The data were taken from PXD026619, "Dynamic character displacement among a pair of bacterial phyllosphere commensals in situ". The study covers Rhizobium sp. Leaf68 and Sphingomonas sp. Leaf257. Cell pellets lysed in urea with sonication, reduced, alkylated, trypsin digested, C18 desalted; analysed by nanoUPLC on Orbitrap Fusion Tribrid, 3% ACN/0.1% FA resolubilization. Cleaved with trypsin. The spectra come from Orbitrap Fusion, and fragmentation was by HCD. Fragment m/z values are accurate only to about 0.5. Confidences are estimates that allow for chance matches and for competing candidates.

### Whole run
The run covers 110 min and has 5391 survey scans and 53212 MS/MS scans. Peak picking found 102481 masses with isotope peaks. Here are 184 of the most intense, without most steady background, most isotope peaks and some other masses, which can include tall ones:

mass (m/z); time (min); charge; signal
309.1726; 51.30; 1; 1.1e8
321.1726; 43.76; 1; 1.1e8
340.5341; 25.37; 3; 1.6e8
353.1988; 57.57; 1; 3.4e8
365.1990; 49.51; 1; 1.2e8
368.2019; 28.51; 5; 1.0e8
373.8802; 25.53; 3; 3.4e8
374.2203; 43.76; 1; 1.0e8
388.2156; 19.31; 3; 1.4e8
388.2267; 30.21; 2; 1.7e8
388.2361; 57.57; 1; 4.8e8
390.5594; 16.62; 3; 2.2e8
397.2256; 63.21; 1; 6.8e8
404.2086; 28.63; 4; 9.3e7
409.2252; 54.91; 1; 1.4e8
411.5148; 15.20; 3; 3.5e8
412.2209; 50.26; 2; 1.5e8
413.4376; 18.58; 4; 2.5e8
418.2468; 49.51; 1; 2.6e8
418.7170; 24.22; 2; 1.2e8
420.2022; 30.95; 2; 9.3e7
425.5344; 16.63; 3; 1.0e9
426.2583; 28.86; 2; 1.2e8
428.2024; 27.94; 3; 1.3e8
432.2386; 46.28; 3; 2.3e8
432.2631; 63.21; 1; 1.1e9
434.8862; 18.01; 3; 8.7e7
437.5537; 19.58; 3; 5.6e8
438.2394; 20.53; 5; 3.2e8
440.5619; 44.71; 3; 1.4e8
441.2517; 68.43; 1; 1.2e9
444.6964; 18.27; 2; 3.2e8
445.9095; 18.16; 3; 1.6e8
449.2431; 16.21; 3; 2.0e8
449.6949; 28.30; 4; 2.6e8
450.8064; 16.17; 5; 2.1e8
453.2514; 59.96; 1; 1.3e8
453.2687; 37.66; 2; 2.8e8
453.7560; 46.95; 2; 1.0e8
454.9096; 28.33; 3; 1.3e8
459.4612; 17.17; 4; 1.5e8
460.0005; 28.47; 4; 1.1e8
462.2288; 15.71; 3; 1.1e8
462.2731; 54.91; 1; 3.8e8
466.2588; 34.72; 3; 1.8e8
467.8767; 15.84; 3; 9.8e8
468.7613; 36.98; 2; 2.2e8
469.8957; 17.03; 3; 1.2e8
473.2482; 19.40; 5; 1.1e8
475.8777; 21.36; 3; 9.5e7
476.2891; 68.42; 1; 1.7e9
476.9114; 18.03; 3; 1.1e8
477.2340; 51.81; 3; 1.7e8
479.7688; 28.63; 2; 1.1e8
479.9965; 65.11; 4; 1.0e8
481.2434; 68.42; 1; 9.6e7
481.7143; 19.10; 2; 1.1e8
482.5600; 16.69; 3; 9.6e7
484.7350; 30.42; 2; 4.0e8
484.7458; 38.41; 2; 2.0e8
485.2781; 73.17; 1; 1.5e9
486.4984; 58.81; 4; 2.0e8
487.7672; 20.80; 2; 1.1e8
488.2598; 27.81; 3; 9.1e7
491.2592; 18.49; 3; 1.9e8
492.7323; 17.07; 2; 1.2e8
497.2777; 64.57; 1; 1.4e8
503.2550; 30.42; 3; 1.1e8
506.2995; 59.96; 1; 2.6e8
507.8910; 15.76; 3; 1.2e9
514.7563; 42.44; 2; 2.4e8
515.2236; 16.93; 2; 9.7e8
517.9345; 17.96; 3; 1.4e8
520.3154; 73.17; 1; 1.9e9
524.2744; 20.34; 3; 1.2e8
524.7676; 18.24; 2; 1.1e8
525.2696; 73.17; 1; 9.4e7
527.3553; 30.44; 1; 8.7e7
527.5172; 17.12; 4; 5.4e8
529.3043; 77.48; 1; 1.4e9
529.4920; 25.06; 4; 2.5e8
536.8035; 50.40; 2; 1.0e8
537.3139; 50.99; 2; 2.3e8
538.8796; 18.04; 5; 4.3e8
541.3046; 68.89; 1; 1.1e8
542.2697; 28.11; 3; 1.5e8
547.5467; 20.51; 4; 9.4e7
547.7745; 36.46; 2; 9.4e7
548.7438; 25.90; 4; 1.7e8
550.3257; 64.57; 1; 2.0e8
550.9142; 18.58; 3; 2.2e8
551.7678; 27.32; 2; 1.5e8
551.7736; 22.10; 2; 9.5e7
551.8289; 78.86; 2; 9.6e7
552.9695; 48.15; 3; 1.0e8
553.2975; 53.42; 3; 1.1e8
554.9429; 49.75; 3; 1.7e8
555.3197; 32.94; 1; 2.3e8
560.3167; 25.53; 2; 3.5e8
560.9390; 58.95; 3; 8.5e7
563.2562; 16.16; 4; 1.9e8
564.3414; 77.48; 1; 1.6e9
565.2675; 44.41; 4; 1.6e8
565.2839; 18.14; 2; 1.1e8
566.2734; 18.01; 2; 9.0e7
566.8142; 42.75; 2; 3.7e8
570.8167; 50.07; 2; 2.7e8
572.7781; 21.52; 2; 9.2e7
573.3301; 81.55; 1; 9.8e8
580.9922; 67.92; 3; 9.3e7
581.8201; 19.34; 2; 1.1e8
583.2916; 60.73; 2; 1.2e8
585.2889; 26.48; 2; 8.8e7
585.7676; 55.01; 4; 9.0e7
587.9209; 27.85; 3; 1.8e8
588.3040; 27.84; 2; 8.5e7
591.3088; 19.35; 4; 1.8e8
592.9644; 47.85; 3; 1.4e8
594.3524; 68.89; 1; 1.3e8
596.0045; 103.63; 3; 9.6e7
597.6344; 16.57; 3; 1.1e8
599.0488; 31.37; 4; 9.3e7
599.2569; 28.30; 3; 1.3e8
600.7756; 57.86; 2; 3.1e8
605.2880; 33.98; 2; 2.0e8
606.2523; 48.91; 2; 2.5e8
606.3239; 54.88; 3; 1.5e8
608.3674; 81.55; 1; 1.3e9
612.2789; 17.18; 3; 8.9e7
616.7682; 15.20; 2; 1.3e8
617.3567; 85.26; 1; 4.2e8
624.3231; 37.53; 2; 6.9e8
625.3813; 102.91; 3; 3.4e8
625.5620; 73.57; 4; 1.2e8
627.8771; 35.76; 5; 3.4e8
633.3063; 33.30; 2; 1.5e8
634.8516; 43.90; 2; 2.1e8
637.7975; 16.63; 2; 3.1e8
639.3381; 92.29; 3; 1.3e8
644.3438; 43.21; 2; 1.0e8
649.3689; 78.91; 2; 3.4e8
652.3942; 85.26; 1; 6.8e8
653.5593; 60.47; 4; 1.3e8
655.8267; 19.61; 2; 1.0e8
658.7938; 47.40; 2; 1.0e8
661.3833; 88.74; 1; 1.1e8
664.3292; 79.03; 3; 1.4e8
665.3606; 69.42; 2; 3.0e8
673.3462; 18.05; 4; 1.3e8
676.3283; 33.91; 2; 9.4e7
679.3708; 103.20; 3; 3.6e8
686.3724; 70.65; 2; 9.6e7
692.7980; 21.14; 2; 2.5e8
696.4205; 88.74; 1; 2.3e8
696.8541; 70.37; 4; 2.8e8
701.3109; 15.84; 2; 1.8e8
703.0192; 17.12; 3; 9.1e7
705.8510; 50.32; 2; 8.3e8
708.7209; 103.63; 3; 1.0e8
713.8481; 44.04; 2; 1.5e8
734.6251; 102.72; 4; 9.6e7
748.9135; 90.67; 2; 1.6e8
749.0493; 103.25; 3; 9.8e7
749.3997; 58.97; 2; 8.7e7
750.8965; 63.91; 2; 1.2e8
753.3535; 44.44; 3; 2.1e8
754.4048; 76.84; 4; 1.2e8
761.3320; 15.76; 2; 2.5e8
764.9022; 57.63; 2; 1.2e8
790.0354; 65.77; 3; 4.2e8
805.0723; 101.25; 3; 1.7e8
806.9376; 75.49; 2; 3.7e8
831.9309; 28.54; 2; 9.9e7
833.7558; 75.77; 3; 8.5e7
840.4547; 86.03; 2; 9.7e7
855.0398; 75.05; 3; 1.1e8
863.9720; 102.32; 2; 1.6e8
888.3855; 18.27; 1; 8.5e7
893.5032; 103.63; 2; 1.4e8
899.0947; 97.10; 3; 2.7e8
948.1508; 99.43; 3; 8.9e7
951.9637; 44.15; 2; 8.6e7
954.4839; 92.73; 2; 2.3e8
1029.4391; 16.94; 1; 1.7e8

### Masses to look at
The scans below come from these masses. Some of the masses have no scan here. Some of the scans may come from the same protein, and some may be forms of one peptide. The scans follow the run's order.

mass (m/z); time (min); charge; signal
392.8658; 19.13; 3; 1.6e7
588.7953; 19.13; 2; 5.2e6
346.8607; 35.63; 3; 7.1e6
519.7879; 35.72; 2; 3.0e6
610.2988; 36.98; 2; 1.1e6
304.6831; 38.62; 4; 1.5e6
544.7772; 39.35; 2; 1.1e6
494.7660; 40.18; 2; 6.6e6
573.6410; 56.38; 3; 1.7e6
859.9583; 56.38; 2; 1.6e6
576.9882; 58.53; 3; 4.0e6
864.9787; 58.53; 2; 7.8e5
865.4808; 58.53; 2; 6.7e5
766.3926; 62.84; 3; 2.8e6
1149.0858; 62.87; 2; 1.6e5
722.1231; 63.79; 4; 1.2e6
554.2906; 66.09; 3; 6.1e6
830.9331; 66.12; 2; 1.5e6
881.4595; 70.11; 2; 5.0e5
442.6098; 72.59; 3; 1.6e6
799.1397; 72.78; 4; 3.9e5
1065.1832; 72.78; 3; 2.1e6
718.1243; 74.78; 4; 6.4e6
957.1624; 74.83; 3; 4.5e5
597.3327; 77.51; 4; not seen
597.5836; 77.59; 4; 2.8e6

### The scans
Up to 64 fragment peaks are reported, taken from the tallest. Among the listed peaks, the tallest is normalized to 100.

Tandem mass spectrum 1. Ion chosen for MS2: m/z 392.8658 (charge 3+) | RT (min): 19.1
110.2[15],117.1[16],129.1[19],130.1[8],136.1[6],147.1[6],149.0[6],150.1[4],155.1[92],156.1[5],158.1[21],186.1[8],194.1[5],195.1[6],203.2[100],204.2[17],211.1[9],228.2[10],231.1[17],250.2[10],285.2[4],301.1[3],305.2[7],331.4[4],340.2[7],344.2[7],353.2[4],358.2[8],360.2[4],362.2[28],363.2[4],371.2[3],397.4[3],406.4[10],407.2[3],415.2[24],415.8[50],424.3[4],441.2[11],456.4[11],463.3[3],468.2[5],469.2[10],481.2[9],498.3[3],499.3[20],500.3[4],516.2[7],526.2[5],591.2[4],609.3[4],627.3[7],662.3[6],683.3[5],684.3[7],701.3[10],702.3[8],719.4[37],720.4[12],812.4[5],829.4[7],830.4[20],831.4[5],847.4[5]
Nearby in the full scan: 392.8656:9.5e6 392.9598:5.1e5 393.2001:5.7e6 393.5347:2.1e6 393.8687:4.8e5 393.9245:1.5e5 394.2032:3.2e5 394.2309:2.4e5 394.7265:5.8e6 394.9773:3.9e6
Assignments: y1 +K 147.1 | y2 +G 204.2 | y3 +T 305.2 | y4 +G 362.2 | y5 +H 499.3 | y5++ 250.2 | y6 +Y 662.3 | y7 +G 719.4 | y8 +Q 847.4 | y8++ 424.3 | b2 +VM 231.1 | y1-H2O 129.1 | y2-H2O 186.1 | y4-H2O 344.2 | y5-H2O 481.2 | y7-H2O 701.3 | y8-H2O 829.4 | y8-NH3 830.4 | y8-H2O++ 415.2 | b4-NH3 441.2 | b5-NH3 498.3 | a2 203.2 | H immonium 110.2 | Y immonium 136.1 | y4 isotope 363.2 | y5 isotope 500.3 | y7 isotope 720.4 | y8-NH3 isotope 831.4
Best match: VMVQGYHGTGK
Estimated probability: 0.99
Other contenders: none found
Source protein: Cobaltochelatase subunit CobS (cobS, A0ABU5LV58, Sphingomonas sanguinis)

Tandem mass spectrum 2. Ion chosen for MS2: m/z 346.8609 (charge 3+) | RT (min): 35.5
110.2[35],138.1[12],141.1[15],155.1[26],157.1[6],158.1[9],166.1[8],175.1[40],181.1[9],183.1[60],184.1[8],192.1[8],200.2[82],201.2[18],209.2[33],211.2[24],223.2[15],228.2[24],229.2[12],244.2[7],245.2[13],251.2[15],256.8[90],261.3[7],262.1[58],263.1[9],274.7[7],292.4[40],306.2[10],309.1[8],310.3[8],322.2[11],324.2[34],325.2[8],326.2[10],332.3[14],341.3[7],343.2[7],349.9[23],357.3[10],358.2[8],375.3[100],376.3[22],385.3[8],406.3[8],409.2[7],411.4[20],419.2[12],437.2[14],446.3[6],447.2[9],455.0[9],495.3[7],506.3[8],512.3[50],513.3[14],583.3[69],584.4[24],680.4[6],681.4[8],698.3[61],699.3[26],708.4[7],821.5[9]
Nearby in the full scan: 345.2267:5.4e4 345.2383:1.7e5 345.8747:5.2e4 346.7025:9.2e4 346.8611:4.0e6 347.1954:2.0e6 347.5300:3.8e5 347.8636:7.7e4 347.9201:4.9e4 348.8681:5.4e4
Assignments: y1 +R 175.1 | y2 +S 262.1 | y3 +I 375.3 | y4 +H 512.3 | y4++ 256.8 | y5 +A 583.3 | y5++ 292.4 | y6 +D 698.3 | y6++ 349.9 | y7++ +L 406.3 | b2 +IN 228.2 | b3 +L 341.3 | y1-H2O 157.1 | y1-NH3 158.1 | y2-H2O 244.2 | y2-NH3 245.2 | y3-H2O 357.3 | y4-NH3 495.3 | y6-H2O 680.4 | y6-NH3 681.4 | a2 200.2 | H immonium 110.2 | y3 isotope 376.3 | y4 isotope 513.3 | y5 isotope 584.4 | y6 isotope 699.3
Best match: INLDAHISR
Estimated probability: 0.99
Other contenders: none found
Source protein: Cobaltochelatase subunit CobS (cobS, A0ABU5LV58, Sphingomonas sanguinis)

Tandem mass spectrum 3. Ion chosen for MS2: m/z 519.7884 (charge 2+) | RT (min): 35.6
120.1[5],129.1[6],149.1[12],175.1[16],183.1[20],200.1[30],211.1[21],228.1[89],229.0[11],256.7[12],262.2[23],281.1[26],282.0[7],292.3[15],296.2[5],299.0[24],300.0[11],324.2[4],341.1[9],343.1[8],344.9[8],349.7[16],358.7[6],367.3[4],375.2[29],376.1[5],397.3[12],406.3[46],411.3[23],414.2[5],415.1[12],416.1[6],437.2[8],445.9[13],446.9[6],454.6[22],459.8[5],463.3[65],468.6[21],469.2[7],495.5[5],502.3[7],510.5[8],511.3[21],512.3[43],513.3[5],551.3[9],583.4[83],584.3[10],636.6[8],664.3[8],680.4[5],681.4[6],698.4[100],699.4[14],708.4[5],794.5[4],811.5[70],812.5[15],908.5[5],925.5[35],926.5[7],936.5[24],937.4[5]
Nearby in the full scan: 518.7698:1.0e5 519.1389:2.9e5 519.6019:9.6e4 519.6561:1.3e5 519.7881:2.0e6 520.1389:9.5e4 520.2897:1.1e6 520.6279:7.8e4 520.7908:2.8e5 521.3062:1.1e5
The same neutral mass as scan 2, at another charge and at about the same time. Recurring here: scan 2's y3, y4, y4++, y5, y5++, y6, y6++ and y7++.
Assignments: y1 +R 175.1 | y2 +S 262.2 | y3 +I 375.2 | y4 +H 512.3 | y4++ 256.7 | y5 +A 583.4 | y5++ 292.3 | y6 +D 698.4 | y6++ 349.7 | y7 +L 811.5 | y7++ 406.3 | y8 +N 925.5 | y8++ 463.3 | b2 +IN 228.1 | b6 664.3 | y6-H2O 680.4 | y6-NH3 681.4 | y7-NH3 794.5 | y8-NH3 908.5 | b2-NH3 211.1 | b3-NH3 324.2 | a2 200.1 | y3 isotope 376.1 | y4 isotope 513.3 | y5 isotope 584.3 | y6 isotope 699.4 | y7 isotope 812.5 | y8 isotope 926.5
Best match: INLDAHISR
Estimated probability: 0.99
Other contenders: none found
Source protein: Cobaltochelatase subunit CobS (cobS, A0ABU5LV58, Sphingomonas sanguinis)

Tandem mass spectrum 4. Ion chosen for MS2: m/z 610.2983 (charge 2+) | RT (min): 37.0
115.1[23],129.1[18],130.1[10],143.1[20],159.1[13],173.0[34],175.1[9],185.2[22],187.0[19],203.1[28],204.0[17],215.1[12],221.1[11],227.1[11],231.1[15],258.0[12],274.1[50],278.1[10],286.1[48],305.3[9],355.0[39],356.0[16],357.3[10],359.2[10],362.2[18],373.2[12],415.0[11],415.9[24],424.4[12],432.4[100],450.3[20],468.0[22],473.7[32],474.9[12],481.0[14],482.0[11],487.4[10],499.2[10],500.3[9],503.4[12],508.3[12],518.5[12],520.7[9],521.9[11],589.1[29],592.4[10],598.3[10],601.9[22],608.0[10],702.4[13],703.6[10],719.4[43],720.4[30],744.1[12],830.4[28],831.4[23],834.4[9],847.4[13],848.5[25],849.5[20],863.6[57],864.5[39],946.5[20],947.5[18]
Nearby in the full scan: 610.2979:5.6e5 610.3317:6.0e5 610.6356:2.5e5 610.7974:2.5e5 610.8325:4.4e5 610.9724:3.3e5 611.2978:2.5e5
Against scan 1, the neutral mass is about 43.01 Da heavier. Shared peaks include scan 1's y3, y4, y5, y7, y8 and y8++. Shifted by that mass: that scan's b2 to 274.1.
Assignments: y3 +TGK 305.3 | y4 +G 362.2 | y5 +H 499.2 | y7 +GY 719.4 | y8 +Q 847.4 | y8++ 424.4 | y9 +V 946.5 | y9++ 473.7 | b1 +[Carbamyl]-V 143.1 | b2 +M 274.1 | b3 +V 373.2 | y1-H2O 129.1 | b3-H2O 355.0 | a1 115.1 | y8-NH3 or a7 830.4
Best match: [Carbamyl]-VMVQGYHGTGK
Estimated probability: 0.85
Other contenders: none found
Source protein: Cobaltochelatase subunit CobS (cobS, A0ABU5LV58, Sphingomonas sanguinis)

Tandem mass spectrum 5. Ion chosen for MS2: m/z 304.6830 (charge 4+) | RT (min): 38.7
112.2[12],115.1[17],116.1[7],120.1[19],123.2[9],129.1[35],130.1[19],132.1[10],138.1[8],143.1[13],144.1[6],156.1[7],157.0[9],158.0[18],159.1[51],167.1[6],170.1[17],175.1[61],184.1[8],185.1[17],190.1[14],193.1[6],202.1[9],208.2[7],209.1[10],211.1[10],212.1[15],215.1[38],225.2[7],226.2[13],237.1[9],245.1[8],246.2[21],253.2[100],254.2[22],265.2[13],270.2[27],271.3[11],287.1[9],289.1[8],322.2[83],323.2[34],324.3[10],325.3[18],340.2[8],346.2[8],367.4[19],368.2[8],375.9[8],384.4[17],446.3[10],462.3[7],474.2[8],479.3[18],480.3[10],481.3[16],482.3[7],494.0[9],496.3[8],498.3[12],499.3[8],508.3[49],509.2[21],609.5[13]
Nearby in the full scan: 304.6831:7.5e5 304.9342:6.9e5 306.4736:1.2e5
Assignments: y1 +R 175.1 | y2 +F 322.2 | y3 +W 508.3 | y5++ +NK 375.9 | a2 or b3++ 185.1 | F immonium 120.1 | W immonium 159.1 | y3 isotope 509.2
Best match: VIRPNKWFR
Estimated probability: 0.50
Other contenders: none found
Source protein: Cobaltochelatase subunit CobS (cobS, A0ABU5LV58, Sphingomonas sanguinis), if the peptide is right

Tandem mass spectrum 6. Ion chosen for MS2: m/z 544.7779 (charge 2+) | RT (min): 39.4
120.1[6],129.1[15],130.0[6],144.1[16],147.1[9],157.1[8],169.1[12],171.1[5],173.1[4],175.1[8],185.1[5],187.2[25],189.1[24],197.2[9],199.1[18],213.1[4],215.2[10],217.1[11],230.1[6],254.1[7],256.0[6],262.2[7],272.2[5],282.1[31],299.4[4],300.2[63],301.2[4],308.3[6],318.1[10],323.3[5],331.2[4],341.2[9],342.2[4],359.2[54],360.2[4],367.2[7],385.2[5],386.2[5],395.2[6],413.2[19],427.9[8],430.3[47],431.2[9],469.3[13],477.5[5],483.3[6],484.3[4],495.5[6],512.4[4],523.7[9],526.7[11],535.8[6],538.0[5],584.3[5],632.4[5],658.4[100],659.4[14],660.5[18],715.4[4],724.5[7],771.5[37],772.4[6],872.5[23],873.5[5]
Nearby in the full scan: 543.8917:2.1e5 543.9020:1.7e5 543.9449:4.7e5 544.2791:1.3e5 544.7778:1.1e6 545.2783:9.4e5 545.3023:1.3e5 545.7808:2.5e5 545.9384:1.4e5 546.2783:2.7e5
Assignments: y1 +K 147.1 | y2 +D 262.2 | y3 +P 359.2 | y4 +A 430.3 | y6 +LD 658.4 | y7 +I 771.5 | y7++ 386.2 | y8 +T 872.5 | b2 +DT 217.1 | b3 +T 318.1 | b4 +I 431.2 | b6 +LD 659.4 | y1-H2O 129.1 | y3-H2O 341.2 | b2-H2O 199.1 | b3-H2O 300.2 | a2 189.1 | b4-H2O or y4-NH3 413.2 | precursor-H2O++ 535.8 | y3 isotope 360.2 | y7 isotope 772.4 | y8 isotope 873.5
Best match: DTTILDAPDK
Estimated probability: 0.99
Other contenders: none found
Source protein: Cobaltochelatase subunit CobS (cobS, A0ABU5LV58, Sphingomonas sanguinis)

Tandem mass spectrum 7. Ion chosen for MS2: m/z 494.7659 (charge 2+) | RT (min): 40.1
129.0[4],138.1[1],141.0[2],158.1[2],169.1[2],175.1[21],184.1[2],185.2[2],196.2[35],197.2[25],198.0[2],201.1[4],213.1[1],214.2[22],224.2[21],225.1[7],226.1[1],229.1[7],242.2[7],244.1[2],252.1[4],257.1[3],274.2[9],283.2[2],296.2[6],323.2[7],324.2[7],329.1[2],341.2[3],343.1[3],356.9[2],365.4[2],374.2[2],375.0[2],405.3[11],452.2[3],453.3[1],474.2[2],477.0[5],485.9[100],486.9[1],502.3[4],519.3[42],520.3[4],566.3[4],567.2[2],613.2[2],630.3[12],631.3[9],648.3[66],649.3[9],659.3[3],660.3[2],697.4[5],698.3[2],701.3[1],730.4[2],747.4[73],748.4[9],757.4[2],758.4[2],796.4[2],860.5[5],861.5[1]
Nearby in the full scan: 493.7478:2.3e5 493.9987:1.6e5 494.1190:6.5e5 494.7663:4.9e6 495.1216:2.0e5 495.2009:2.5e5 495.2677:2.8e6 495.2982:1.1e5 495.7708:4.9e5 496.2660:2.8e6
Assignments: y1 +R 175.1 | y2 +V 274.2 | y3 +M 405.3 | y4 +N 519.3 | y5 +E 648.3 | y6 +V 747.4 | y6++ 374.2 | y7 +L 860.5 | b2 +QL 242.2 | b3 +V 341.2 | y2-NH3 257.1 | y4-NH3 502.3 | y5-H2O 630.3 | y6-NH3 730.4 | b2-H2O 224.2 | b3-H2O 323.2 | b4-H2O 452.2 | b5-H2O 566.3 | b6-H2O 697.4 | b7-H2O 796.4 | a2 214.2 | precursor-H2O++ 485.9 | y4 isotope 520.3 | y5 isotope 649.3 | y6 isotope 748.4 | y7 isotope 861.5
Best match: QLVENMVR
Estimated probability: 0.99
Other contenders: none found
Source protein: Cobaltochelatase subunit CobS (cobS, A0ABU5LV58, Sphingomonas sanguinis)

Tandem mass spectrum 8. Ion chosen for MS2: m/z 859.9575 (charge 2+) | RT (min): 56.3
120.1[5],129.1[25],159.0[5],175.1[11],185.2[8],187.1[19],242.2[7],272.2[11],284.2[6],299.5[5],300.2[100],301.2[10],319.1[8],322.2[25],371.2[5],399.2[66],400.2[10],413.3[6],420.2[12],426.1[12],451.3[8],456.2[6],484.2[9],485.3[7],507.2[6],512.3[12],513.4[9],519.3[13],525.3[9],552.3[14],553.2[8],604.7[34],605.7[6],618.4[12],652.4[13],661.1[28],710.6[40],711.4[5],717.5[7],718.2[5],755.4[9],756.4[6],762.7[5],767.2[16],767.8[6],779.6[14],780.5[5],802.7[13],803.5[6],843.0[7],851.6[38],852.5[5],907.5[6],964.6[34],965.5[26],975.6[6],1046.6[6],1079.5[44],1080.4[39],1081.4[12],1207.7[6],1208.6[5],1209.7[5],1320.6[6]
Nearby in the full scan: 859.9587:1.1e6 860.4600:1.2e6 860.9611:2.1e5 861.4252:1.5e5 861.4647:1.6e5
Assignments: y1 +R 175.1 | y2 +F 322.2 | y3 +E 451.3 | y4 +T 552.3 | y6 +QV 779.6 | y7 +Q 907.5 | y8 +G 964.6 | y9 +D 1079.5 | y10 +K 1207.7 | y10++ 604.7 | y11 +L 1320.6 | y11++ 661.1 | y12++ +V 710.6 | y13++ +I 767.2 | y14++ +A 802.7 | b2 +DA 187.1 | b3 +I 300.2 | b4 +V 399.2 | b5 +L 512.3 | b7 +KD 755.4 | a2 159.0 | a3 272.2 | a4 371.2 | a5 484.2 | F immonium 120.1 | b4 isotope 400.2 | y6 isotope 780.5 | y8 isotope 965.5 | y10 isotope 1208.6
Best match: DAIVLKDGQQVTEFR
Estimated probability: 0.99
Other contenders: none found
Source protein: Cobaltochelatase subunit CobS (cobS, A0ABU5LV58, Sphingomonas sanguinis)

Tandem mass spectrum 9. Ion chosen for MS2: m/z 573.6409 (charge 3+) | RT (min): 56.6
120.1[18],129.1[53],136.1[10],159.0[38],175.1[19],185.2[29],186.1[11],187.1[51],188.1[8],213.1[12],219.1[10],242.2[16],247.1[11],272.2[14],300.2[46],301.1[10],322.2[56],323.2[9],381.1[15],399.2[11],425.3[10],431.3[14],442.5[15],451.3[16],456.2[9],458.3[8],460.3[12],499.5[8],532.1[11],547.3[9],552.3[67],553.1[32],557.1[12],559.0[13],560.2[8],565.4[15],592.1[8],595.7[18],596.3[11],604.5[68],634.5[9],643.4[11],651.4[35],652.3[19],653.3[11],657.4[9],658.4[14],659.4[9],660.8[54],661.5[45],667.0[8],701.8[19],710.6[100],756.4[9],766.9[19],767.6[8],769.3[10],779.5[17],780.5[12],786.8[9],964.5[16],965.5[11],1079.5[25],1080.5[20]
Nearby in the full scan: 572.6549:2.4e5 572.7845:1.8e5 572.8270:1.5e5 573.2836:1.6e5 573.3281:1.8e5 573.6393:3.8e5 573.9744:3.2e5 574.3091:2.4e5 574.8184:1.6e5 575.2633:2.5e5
Same neutral mass as scan 8, at another charge and at about the same time. Shared peaks include scan 8's y4, y6, y8, y9, y10++, y11++, y12++ and y13++.
Assignments: y1 +R 175.1 | y2 +F 322.2 | y3 +E 451.3 | y4 +T 552.3 | y5 +V 651.4 | y6 +Q 779.5 | y8 +GQ 964.5 | y9 +D 1079.5 | y10++ +K 604.5 | y11++ +L 660.8 | y12++ +V 710.6 | y13++ +I 766.9 | b2 +DA 187.1 | b3 +I 300.2 | b4 +V 399.2 | a2 159.0 | a3 272.2 | F immonium 120.1 | y4 isotope 553.1 | y5 isotope 652.3 | y8 isotope 965.5 | y9 isotope 1080.5
Best match: DAIVLKDGQQVTEFR
Estimated probability: 0.99
Other contenders: none found
Source protein: Cobaltochelatase subunit CobS (cobS, A0ABU5LV58, Sphingomonas sanguinis)

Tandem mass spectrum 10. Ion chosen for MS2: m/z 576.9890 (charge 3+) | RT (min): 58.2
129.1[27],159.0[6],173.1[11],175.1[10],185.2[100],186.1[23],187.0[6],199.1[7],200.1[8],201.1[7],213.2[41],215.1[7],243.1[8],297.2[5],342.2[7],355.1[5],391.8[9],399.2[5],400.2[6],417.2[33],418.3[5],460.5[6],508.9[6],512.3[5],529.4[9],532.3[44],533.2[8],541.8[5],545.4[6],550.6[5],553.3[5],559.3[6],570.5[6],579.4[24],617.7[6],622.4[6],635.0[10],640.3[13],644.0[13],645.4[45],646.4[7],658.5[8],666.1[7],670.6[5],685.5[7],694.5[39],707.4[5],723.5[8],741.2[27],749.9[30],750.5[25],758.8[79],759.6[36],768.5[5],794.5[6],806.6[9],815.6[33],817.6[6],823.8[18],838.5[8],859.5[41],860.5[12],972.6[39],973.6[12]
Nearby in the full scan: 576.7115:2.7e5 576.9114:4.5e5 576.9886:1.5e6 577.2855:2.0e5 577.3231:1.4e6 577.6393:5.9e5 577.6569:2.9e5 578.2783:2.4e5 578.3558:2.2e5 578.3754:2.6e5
Assignments: y1 +R 175.1 | y3 +QN 417.2 | y4 +D 532.3 | y5 +L 645.4 | y7 +TL 859.5 | y8 +L 972.6 | y10++ +GK 579.4 | y11++ +E 644.0 | y12++ +T 694.5 | y13++ +E 758.8 | y14++ +L 815.6 | b2 +VL 213.2 | b3 +E 342.2 | y3-NH3 400.2 | y11-H2O++ 635.0 | y12-H2O++ 685.5 | y14-H2O++ 806.6 | a2 185.2 | y3 isotope 418.3 | y4 isotope 533.2 | y5 isotope 646.4 | y7 isotope 860.5 | y8 isotope 973.6
Best match: VLETEGKLTLLDQNR
Estimated probability: 0.99
Other contenders: none found
Source protein: Cobaltochelatase subunit CobS (cobS, A0ABU5LV58, Sphingomonas sanguinis)

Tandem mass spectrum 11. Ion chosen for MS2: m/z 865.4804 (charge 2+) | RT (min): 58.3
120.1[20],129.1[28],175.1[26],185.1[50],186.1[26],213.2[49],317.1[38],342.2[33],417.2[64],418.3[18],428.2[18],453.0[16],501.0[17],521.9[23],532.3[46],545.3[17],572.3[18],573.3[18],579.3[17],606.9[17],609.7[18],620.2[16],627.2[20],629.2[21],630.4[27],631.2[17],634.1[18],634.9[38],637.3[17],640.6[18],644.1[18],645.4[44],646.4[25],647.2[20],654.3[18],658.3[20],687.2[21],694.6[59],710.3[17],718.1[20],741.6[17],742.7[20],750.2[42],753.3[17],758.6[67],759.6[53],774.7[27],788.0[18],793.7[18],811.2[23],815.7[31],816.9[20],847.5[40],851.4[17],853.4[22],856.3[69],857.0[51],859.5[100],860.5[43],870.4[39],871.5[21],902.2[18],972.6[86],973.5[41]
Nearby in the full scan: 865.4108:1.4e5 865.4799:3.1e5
Assignments: y1 +R 175.1 | y3 +QN 417.2 | y4 +D 532.3 | y5 +L 645.4 | y7 +TL 859.5 | y8 +L 972.6 | y10++ +GK 579.3 | y11++ +E 644.1 | y12++ +T 694.6 | y14++ +LE 815.7 | b2 +VL 213.2 | b3 +E 342.2 | b5 +TE 572.3 | b6 +G 629.2 | b8 +KL 870.4 | b8-NH3 853.4 | a2 185.1 | precursor-H2O++ 856.3 | y3 isotope 418.3 | y7 isotope 860.5 | b8 isotope 871.5 | y8 isotope 973.5
Best match: VLETEGKLTLLDQNR at M+1
Estimated probability: 0.99
Other contenders: none found
Source protein: Cobaltochelatase subunit CobS (cobS, A0ABU5LV58, Sphingomonas sanguinis)

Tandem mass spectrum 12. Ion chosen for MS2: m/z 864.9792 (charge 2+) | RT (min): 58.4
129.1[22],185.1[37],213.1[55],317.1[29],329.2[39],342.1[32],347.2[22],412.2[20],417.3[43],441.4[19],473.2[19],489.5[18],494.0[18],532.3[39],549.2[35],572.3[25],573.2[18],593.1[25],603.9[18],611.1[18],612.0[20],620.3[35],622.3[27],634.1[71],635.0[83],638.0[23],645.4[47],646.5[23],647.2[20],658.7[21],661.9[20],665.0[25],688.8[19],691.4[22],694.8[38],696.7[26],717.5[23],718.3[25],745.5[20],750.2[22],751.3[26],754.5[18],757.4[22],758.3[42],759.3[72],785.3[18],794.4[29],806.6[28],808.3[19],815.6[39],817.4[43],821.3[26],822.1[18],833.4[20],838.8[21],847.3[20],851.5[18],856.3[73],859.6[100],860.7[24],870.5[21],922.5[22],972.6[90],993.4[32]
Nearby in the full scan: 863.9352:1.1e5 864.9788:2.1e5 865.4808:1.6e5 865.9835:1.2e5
The same neutral mass as scan 10, at another charge and at about the same time. Shared peaks include that scan's b3, y3, y4, y5, y7, y8, y13++ and y14++.
Assignments: y3 +QNR 417.3 | y4 +D 532.3 | y5 +L 645.4 | y6 +L 758.3 | y7 +T 859.6 | y8 +L 972.6 | y13++ 759.3 | y14++ +L 815.6 | b2 +VL 213.1 | b3 +E 342.1 | b5 +TE 572.3 | b7 +GK 757.4 | b8 +L 870.5 | a2 185.1 | precursor-H2O++ 856.3 | y5 isotope 646.5 | y7 isotope 860.7
Best match: VLETEGKLTLLDQNR
Estimated probability: 0.99
Other contenders: none found
Source protein: Cobaltochelatase subunit CobS (cobS, A0ABU5LV58, Sphingomonas sanguinis)

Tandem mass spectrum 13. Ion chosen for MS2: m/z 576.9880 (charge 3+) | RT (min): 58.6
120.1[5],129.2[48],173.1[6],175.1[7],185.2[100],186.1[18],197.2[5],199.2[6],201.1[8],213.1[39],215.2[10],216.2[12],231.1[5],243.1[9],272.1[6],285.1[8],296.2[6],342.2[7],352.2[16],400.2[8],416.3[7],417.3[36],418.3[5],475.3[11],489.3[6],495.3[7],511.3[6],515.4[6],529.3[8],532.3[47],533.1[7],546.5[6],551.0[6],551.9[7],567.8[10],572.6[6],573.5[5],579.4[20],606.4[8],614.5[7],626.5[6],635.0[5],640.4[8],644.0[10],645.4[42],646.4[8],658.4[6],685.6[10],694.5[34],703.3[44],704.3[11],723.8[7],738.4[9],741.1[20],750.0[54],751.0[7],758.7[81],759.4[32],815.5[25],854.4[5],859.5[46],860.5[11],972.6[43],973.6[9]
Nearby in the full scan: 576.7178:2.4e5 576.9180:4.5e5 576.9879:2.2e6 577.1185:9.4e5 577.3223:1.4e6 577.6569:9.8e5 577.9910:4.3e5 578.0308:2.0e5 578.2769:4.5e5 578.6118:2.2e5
The same neutral mass as scan 12, at another charge and at about the same time. Recurring here: that scan's b2, b3, y3, y4, y5, y7, y8 and y14++.
Assignments: y1 +R 175.1 | y3 +QN 417.3 | y4 +D 532.3 | y5 +L 645.4 | y7 +TL 859.5 | y8 +L 972.6 | y9++ +K 551.0 | y10++ +G 579.4 | y11++ +E 644.0 | y12++ +T 694.5 | y14++ +LE 815.5 | b2 +VL 213.1 | b3 +E 342.2 | y3-NH3 400.2 | y12-H2O++ 685.6 | y13-H2O++ 750.0 | a2 185.2 | y13++ or y6 758.7 | y3 isotope 418.3 | y4 isotope 533.1 | y5 isotope 646.4 | y7 isotope 860.5 | y8 isotope 973.6
Best match: VLETEGKLTLLDQNR
Estimated probability: 0.99
Other contenders: none found
Source protein: Cobaltochelatase subunit CobS (cobS, A0ABU5LV58, Sphingomonas sanguinis)

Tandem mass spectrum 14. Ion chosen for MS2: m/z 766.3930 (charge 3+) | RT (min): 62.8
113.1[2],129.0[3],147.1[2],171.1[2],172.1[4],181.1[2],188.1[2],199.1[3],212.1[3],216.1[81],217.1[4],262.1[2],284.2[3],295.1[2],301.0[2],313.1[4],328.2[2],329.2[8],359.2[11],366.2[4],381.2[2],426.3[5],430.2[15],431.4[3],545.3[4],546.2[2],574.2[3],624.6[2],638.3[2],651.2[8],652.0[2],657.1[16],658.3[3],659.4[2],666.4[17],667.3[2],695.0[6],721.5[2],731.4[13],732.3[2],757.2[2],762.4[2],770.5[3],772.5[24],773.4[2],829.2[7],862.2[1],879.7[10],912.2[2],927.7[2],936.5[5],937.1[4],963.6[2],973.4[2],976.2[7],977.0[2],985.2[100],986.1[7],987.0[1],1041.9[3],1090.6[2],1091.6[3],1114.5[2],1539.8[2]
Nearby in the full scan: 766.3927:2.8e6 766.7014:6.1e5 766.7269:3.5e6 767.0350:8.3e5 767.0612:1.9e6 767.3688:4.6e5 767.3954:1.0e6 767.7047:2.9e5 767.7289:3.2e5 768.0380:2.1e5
Relative to scan 6, the neutral mass is about 1208.62 Da heavier. Shared peaks include scan 6's y1, y3 and y4.
Assignments: y1 +K 147.1 | y3 +PD 359.2 | y4 +A 430.2 | y5 +D 545.3 | y9 973.4 | y12++ +SRD 666.4 | y14++ +PD 772.5 | y15++ +L 829.2 | y16++ +T 879.7 | y17++ +N 936.5 | y18++ +P 985.2 | y18+++ 657.1 | b2 +TN 216.1 | b3 +I 329.2 | b4 +P 426.3 | y1-H2O 129.0 | y18-H2O+++ 651.2 | b2-NH3 199.1 | a2 188.1 | y4 isotope 431.4 | y5 isotope 546.2
Best match: TNIPNTLPDSRDTTILDAPDK
Estimated probability: 0.99
Other contenders: none found
Source protein: Cobaltochelatase subunit CobS (cobS, A0ABU5LV58, Sphingomonas sanguinis)

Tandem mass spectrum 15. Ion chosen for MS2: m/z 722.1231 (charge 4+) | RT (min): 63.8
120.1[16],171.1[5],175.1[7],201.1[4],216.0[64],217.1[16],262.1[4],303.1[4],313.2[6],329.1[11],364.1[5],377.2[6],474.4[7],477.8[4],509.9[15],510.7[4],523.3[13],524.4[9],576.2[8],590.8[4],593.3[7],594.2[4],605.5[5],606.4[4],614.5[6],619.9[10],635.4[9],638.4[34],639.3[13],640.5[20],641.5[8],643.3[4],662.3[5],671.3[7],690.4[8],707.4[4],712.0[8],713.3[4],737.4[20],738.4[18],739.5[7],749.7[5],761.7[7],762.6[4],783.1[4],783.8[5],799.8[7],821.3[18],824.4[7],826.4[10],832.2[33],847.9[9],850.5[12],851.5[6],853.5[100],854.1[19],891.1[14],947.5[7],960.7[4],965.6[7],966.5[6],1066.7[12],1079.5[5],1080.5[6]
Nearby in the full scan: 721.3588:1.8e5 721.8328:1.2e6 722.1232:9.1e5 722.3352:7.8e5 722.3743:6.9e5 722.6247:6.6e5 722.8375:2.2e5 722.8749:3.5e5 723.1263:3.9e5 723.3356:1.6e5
Against scan 14, this peptide measures about 588.31 Da heavier. The peaks in common include scan 14's b2 and b3. Moved by the same mass, divided by the ion's charge: scan 14's y3 to 947.5 (y8 here), y12++ to 960.7 (y17++ here), y14++ to 1066.7 (y19++ here), y18+++ to 853.5 (y23+++ here).
Assignments: y1 +R 175.1 | y7 850.5 | y8 +P 947.5 | y8++ 474.4 | y9++ +A 509.9 | y17++ 960.7 | y19++ +PD 1066.7 | y23+++ 853.5 | y24+++ +I 891.1 | b2 +TN 216.0 | b3 +I 329.1 | b11++ 605.5 | b13++ +DT 713.3 | b5-NH3 523.3 | b7-NH3 737.4
Best match: TNIPNTLPDSRDTTILDAPDKM[Oxidation]VSVR
Estimated probability: 0.99
Other contenders: none found
Source protein: Cobaltochelatase subunit CobS (cobS, A0ABU5LV58, Sphingomonas sanguinis)

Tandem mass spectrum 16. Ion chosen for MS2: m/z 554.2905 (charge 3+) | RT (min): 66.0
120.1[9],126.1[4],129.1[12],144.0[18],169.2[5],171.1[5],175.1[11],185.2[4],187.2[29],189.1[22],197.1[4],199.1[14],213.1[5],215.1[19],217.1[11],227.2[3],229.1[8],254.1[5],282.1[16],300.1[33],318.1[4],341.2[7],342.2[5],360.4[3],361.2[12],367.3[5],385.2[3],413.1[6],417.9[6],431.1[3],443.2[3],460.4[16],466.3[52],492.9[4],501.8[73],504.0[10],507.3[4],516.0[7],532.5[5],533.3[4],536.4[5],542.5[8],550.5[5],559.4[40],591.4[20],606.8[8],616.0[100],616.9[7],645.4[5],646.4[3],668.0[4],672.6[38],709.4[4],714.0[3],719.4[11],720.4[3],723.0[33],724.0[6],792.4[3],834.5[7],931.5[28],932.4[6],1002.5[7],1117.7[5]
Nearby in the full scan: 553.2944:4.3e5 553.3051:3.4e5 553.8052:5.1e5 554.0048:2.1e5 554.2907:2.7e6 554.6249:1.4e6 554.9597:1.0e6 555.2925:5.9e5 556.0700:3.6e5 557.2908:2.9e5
Relative to scan 6, the neutral mass is about 572.31 Da heavier. Shared peaks include scan 6's b2, b3 and b4. Moved by the same mass, divided by the ion's charge: scan 6's y1 to 719.4 (y6 here), y2 to 834.5 (y7 here), y3 to 931.5 (y8 here), y4 to 1002.5 (y9 here), y7++ to 672.6 (y12++ here).
Assignments: y1 +R 175.1 | y3 +SV 361.2 | y4 +V 460.4 | y5 +M 591.4 | y6 +K 719.4 | y6++ 360.4 | y7 +D 834.5 | y7++ 417.9 | y8 +P 931.5 | y8++ 466.3 | y9 +A 1002.5 | y9++ 501.8 | y10 +D 1117.7 | y10++ 559.4 | y11++ +L 616.0 | y12++ +I 672.6 | y13++ +T 723.0 | b2 +DT 217.1 | b3 +T 318.1 | b4 +I 431.1 | y11-H2O++ 606.8 | b2-H2O 199.1 | b3-H2O 300.1 | b4-H2O 413.1 | a2 189.1 | y6 isotope 720.4 | y8 isotope 932.4
Best match: DTTILDAPDKMVSVR
Estimated probability: 0.99
Other contenders: none found
Source protein: Cobaltochelatase subunit CobS (cobS, A0ABU5LV58, Sphingomonas sanguinis)

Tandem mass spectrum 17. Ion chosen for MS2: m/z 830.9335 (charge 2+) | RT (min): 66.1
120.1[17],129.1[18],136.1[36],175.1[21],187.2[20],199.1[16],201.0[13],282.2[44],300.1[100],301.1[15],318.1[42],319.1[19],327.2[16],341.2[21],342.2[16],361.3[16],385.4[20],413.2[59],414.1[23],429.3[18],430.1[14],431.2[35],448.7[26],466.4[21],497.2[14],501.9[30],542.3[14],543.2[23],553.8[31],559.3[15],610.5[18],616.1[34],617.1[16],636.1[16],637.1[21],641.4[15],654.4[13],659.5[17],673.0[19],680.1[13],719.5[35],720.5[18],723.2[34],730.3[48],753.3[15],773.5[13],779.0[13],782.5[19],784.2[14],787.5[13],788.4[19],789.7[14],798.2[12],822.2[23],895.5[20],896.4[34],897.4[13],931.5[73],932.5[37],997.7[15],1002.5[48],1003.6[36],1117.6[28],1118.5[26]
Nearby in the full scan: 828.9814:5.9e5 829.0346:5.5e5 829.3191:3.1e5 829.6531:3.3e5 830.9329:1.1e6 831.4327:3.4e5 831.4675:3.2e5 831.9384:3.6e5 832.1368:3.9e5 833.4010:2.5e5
Same neutral mass as scan 16, in a different charge state and at about the same time. Recurring here: that scan's y8, y8++, y9, y9++, y10, y10++, y11++ and y13++.
Assignments: y1 +R 175.1 | y3 +SV 361.3 | y6 +KMV 719.5 | y8 +PD 931.5 | y8++ 466.4 | y9 +A 1002.5 | y9++ 501.9 | y10 +D 1117.6 | y10++ 559.3 | y11++ +L 616.1 | y13++ +TI 723.2 | y14++ +T 773.5 | b3 +DTT 318.1 | b4 +I 431.2 | b7 +LDA 730.3 | b2-H2O 199.1 | b3-H2O 300.1 | b4-H2O 413.2 | b6-H2O 641.4 | precursor-H2O++ 822.2 | b4-H2O isotope 414.1 | y6 isotope 720.5 | y8 isotope 932.5 | y9 isotope 1003.6
Best match: DTTILDAPDKMVSVR
Estimated probability: 0.99
Other contenders: none found
Source protein: Cobaltochelatase subunit CobS (cobS, A0ABU5LV58, Sphingomonas sanguinis)

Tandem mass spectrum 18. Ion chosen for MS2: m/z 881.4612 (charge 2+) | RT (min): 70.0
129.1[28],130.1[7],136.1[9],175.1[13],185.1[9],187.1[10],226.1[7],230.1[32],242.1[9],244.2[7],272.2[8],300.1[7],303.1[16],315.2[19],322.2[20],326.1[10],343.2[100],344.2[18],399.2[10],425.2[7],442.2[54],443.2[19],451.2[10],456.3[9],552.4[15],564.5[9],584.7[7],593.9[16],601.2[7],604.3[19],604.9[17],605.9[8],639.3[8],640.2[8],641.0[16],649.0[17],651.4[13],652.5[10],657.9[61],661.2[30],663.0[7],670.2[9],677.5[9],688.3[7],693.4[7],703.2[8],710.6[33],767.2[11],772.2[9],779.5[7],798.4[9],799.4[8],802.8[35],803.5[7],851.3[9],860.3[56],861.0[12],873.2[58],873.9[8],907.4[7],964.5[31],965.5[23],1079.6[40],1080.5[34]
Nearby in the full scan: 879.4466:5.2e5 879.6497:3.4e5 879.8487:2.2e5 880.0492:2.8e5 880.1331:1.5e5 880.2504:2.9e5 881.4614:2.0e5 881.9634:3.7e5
Against scan 9, this peptide measures about 43.01 Da heavier. Shared peaks include that scan's y4, y5, y6, y8, y9, y10++, y11++ and y12++. Moved by the same mass: scan 9's b2 to 230.1, b3 to 343.2, b4 to 442.2.
Assignments: y1 +R 175.1 | y2 +F 322.2 | y3 +E 451.2 | y4 +T 552.4 | y5 +V 651.4 | y6 +Q 779.5 | y7 +Q 907.4 | y8 +G 964.5 | y9 +D 1079.6 | y10++ +K 604.3 | y11++ +L 661.2 | y12++ +V 710.6 | y14++ +AI 802.8 | b2 +[Carbamyl]-DA 230.1 | b3 +I 343.2 | b4 +V 442.2 | b7 +LKD 798.4 | b4-NH3 425.2 | a3 315.2 | b4 isotope 443.2 | y9 isotope 1080.5
Best match: [Carbamyl]-DAIVLKDGQQVTEFR
Estimated probability: 0.85
Other contenders: none found
Source protein: Cobaltochelatase subunit CobS (cobS, A0ABU5LV58, Sphingomonas sanguinis)

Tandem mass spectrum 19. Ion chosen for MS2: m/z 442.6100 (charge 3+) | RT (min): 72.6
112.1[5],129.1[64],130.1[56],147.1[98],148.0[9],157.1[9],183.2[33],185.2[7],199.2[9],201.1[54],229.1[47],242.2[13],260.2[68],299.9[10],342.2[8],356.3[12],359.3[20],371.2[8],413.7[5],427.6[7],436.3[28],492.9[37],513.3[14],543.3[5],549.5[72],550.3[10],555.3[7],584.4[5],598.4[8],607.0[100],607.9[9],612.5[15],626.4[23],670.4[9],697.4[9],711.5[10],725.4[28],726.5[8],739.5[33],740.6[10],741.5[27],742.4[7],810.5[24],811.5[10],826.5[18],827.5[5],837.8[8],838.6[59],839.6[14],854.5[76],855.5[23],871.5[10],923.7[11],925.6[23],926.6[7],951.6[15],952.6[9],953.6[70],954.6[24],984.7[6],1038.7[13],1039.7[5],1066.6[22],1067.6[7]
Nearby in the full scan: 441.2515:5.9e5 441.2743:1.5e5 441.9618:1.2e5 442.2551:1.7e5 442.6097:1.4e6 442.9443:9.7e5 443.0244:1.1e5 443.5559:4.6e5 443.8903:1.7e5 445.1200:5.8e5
Assignments: y1 +K 147.1 | y2 +L 260.2 | y3 +V 359.3 | y5 +AI 543.3 | y8 +GRD 871.5 | y8++ 436.3 | y9 +I 984.7 | y9++ 492.9 | y10++ +L 549.5 | y11++ +D 607.0 | b2 +ID 229.1 | b8 854.5 | b10 +IV 1066.6 | y1-H2O 129.1 | y2-H2O 242.2 | a2 201.1 | b8 isotope 855.5 | b10 isotope 1067.6
Best match: IDLIGRDAIVLK
Estimated probability: 0.99
Other contenders: none found
Source protein: Cobaltochelatase subunit CobS (cobS, A0ABU5LV58, Sphingomonas sanguinis)

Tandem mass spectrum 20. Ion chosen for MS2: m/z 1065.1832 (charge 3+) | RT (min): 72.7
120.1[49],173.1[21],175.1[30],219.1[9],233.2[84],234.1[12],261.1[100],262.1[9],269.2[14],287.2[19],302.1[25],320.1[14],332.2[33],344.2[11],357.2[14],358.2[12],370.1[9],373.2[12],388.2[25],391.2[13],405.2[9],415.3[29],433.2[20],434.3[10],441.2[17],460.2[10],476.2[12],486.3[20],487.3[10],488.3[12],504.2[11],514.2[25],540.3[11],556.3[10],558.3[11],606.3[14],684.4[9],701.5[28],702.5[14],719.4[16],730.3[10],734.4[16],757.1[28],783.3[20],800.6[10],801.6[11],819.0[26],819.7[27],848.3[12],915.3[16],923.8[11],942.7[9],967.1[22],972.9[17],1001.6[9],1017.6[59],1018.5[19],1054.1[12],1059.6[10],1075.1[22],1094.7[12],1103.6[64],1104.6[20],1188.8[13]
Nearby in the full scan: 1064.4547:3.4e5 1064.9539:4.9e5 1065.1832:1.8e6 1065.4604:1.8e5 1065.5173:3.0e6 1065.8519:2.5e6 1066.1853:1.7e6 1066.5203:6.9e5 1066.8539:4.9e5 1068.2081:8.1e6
Assignments: y1 +R 175.1 | y5 606.3 | y6 +Q 734.4 | y7 +N 848.3 | y13++ 757.1 | y16++ +GLY 923.8 | y17++ +S 967.1 | y18++ +T 1017.6 | y19++ +D 1075.1 | y20++ +G 1103.6 | y22++ +GL 1188.8 | b2 +LF 261.1 | b3 +A 332.2 | b4 +T 433.2 | b5 +A 504.2 | b7 +NT 719.4 | b4-H2O 415.3 | b5-H2O 486.3 | a2 233.2 | F immonium 120.1
Best match: LFATANTVGLGDTSGLYHGTQQINQGQMDR
Estimated probability: 0.99
Other contenders: none found
Source protein: Cobaltochelatase subunit CobS (cobS, A0ABU5LV58, Sphingomonas sanguinis)

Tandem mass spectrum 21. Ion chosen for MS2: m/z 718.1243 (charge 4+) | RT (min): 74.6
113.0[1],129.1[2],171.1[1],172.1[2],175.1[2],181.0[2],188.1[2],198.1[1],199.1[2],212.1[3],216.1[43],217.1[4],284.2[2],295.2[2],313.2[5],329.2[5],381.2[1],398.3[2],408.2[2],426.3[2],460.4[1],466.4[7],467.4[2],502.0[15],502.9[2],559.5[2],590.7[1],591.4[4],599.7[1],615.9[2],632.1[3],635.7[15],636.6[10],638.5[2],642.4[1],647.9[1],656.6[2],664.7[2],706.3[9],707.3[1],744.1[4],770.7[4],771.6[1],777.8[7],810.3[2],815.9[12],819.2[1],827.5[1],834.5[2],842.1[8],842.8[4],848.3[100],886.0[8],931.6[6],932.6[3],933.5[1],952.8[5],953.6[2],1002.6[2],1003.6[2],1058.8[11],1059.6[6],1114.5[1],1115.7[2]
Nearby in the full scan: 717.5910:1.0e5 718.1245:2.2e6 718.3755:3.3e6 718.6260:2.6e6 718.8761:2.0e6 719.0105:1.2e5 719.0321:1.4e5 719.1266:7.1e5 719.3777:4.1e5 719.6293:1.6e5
Against scan 15, this peptide measures about 16.00 Da lighter. The peaks in common include scan 15's b2 and b3. Shifted by that mass, divided by the ion's charge: scan 15's y8 to 931.6, y8++ to 466.4, y9++ to 502.0, y17++ to 952.8, y19++ to 1058.8.
Assignments: y5 591.4 | y8 +PDK 931.6 | y8++ 466.4 | y9 +A 1002.6 | y9++ 502.0 | y17++ 952.8 | y17+++ 635.7 | y19++ +PD 1058.8 | y19+++ 706.3 | y21+++ +TL 777.8 | b2 +TN 216.1 | b3 +I 329.2 | b4 +P 426.3 | b2-NH3 199.1 | y8 isotope 932.6 | y9 isotope 1003.6
Best match: TNIPNTLPDSRDTTILDAPDKMVSVR
Estimated probability: 0.99
Other contenders: none found
Source protein: Cobaltochelatase subunit CobS (cobS, A0ABU5LV58, Sphingomonas sanguinis)

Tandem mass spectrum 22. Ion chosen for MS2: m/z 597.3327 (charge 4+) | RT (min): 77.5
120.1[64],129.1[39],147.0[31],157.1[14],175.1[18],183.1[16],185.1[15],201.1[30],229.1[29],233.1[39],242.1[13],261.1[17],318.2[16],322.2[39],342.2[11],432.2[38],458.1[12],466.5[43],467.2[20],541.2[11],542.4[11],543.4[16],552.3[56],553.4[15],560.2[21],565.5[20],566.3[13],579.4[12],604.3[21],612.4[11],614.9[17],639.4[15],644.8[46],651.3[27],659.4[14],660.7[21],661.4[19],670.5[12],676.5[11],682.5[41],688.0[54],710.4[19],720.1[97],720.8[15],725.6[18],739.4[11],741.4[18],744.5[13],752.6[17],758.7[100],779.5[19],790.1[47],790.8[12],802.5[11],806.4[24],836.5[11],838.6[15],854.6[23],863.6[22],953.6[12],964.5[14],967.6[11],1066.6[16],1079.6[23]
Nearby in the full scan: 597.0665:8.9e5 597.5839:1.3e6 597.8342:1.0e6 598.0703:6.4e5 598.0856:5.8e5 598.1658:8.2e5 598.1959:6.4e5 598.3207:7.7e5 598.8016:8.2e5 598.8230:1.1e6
Relative to scan 9, this peptide measures about 667.40 Da heavier. Shared peaks include scan 9's y2, y4, y5, y6, y8, y9, y10++ and y12++. Shifted by that mass: that scan's b2 to 854.6 (b8 here), b3 to 967.6 (b9 here), b4 to 1066.6 (b10 here).
Assignments: y1 +R 175.1 | y2 +F 322.2 | y4 +TE 552.3 | y5 +V 651.3 | y6 +Q 779.5 | y8 +GQ 964.5 | y9 +D 1079.6 | y10++ +K 604.3 | y12++ +VL 710.4 | y14++ +AI 802.5 | y17+++ +GRD 644.8 | y18+++ +I 682.5 | y19+++ +L 720.1 | y20+++ +D 758.7 | b2 +ID 229.1 | b3 +L 342.2 | b8 854.6 | b9 +I 967.6 | b10 +V 1066.6 | b8-H2O 836.5 | a2 201.1 | F immonium 120.1 | y4 isotope 553.4
Best match: IDLIGRDAIVLKDGQQVTEFR
Estimated probability: 0.99
Other contenders: none found
Source protein: Cobaltochelatase subunit CobS (cobS, A0ABU5LV58, Sphingomonas sanguinis)

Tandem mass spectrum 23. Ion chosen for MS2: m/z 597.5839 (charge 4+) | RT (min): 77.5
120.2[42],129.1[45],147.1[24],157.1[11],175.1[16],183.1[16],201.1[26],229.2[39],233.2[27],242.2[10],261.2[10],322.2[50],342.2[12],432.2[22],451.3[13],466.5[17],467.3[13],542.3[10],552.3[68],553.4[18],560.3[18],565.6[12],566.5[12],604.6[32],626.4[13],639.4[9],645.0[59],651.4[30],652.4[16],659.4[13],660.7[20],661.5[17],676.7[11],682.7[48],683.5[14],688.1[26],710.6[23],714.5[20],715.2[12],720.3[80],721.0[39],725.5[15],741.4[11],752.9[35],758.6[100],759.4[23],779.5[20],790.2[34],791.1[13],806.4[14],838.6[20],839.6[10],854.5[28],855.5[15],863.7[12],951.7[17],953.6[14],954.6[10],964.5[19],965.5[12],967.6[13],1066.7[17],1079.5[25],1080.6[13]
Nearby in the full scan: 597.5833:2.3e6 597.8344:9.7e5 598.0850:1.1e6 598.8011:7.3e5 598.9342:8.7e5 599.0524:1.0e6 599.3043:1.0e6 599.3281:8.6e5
Assignments: y1 +R 175.1 | y2 +F 322.2 | y3 +E 451.3 | y4 +T 552.3 | y5 +V 651.4 | y6 +Q 779.5 | y8 +GQ 964.5 | y9 +D 1079.5 | y10++ +K 604.6 | y12++ +VL 710.6 | y17+++ 645.0 | y18+++ +I 682.7 | y19+++ +L 720.3 | y20+++ +D 758.6 | b2 +ID 229.2 | b3 +L 342.2 | b8 854.5 | b9 +I 967.6 | b10 +V 1066.7 | a2 201.1 | F immonium 120.2 | y4 isotope 553.4 | y5 isotope 652.4 | b8 isotope 855.5 | y8 isotope 965.5 | y9 isotope 1080.6
Best match: IDLIGRDAIVLKDGQQVTEFR at M+1
Estimated probability: 0.99
Other contenders: none found
Source protein: Cobaltochelatase subunit CobS (cobS, A0ABU5LV58, Sphingomonas sanguinis)

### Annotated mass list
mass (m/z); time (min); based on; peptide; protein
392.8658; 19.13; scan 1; VMVQGYHGTGK; cobS
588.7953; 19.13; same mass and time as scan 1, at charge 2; VMVQGYHGTGK; cobS
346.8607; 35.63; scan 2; INLDAHISR; cobS
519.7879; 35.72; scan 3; INLDAHISR; cobS
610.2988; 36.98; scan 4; [Carbamyl]-VMVQGYHGTGK; cobS
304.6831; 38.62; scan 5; VIRPNKWFR (uncertain); cobS, if the peptide is right
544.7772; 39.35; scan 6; DTTILDAPDK; cobS
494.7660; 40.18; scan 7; QLVENMVR; cobS
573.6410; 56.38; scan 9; DAIVLKDGQQVTEFR; cobS
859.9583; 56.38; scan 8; DAIVLKDGQQVTEFR; cobS
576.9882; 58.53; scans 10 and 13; VLETEGKLTLLDQNR; cobS
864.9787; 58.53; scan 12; VLETEGKLTLLDQNR; cobS
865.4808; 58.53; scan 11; VLETEGKLTLLDQNR at M+1; cobS
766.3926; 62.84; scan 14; TNIPNTLPDSRDTTILDAPDK; cobS
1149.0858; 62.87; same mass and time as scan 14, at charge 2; TNIPNTLPDSRDTTILDAPDK; cobS
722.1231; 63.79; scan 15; TNIPNTLPDSRDTTILDAPDKM[Oxidation]VSVR; cobS
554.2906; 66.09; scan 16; DTTILDAPDKMVSVR; cobS
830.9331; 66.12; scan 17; DTTILDAPDKMVSVR; cobS
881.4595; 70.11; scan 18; [Carbamyl]-DAIVLKDGQQVTEFR; cobS
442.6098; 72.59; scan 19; IDLIGRDAIVLK; cobS
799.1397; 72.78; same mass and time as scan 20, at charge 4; LFATANTVGLGDTSGLYHGTQQINQGQMDR; cobS
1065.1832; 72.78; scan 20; LFATANTVGLGDTSGLYHGTQQINQGQMDR; cobS
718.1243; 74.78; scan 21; TNIPNTLPDSRDTTILDAPDKMVSVR; cobS
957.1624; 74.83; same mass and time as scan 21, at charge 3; TNIPNTLPDSRDTTILDAPDKMVSVR; cobS
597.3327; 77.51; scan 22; IDLIGRDAIVLKDGQQVTEFR; cobS
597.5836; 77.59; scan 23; IDLIGRDAIVLKDGQQVTEFR at M+1; cobS

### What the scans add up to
- Scans 1, 2, 3, 4, 6, 7, 8, 9, 10, 11, 12, 13, 14, 15, 16, 17, 18, 19, 20, 21, 22 and 23: 12 peptides of Cobaltochelatase subunit CobS (cobS, A0ABU5LV58, Sphingomonas sanguinis). These scans cover residues 2-27, 75-85, 103-132, 165-179, 189-218 and 251-258 of its 334 residues. Scan 5 may belong here too.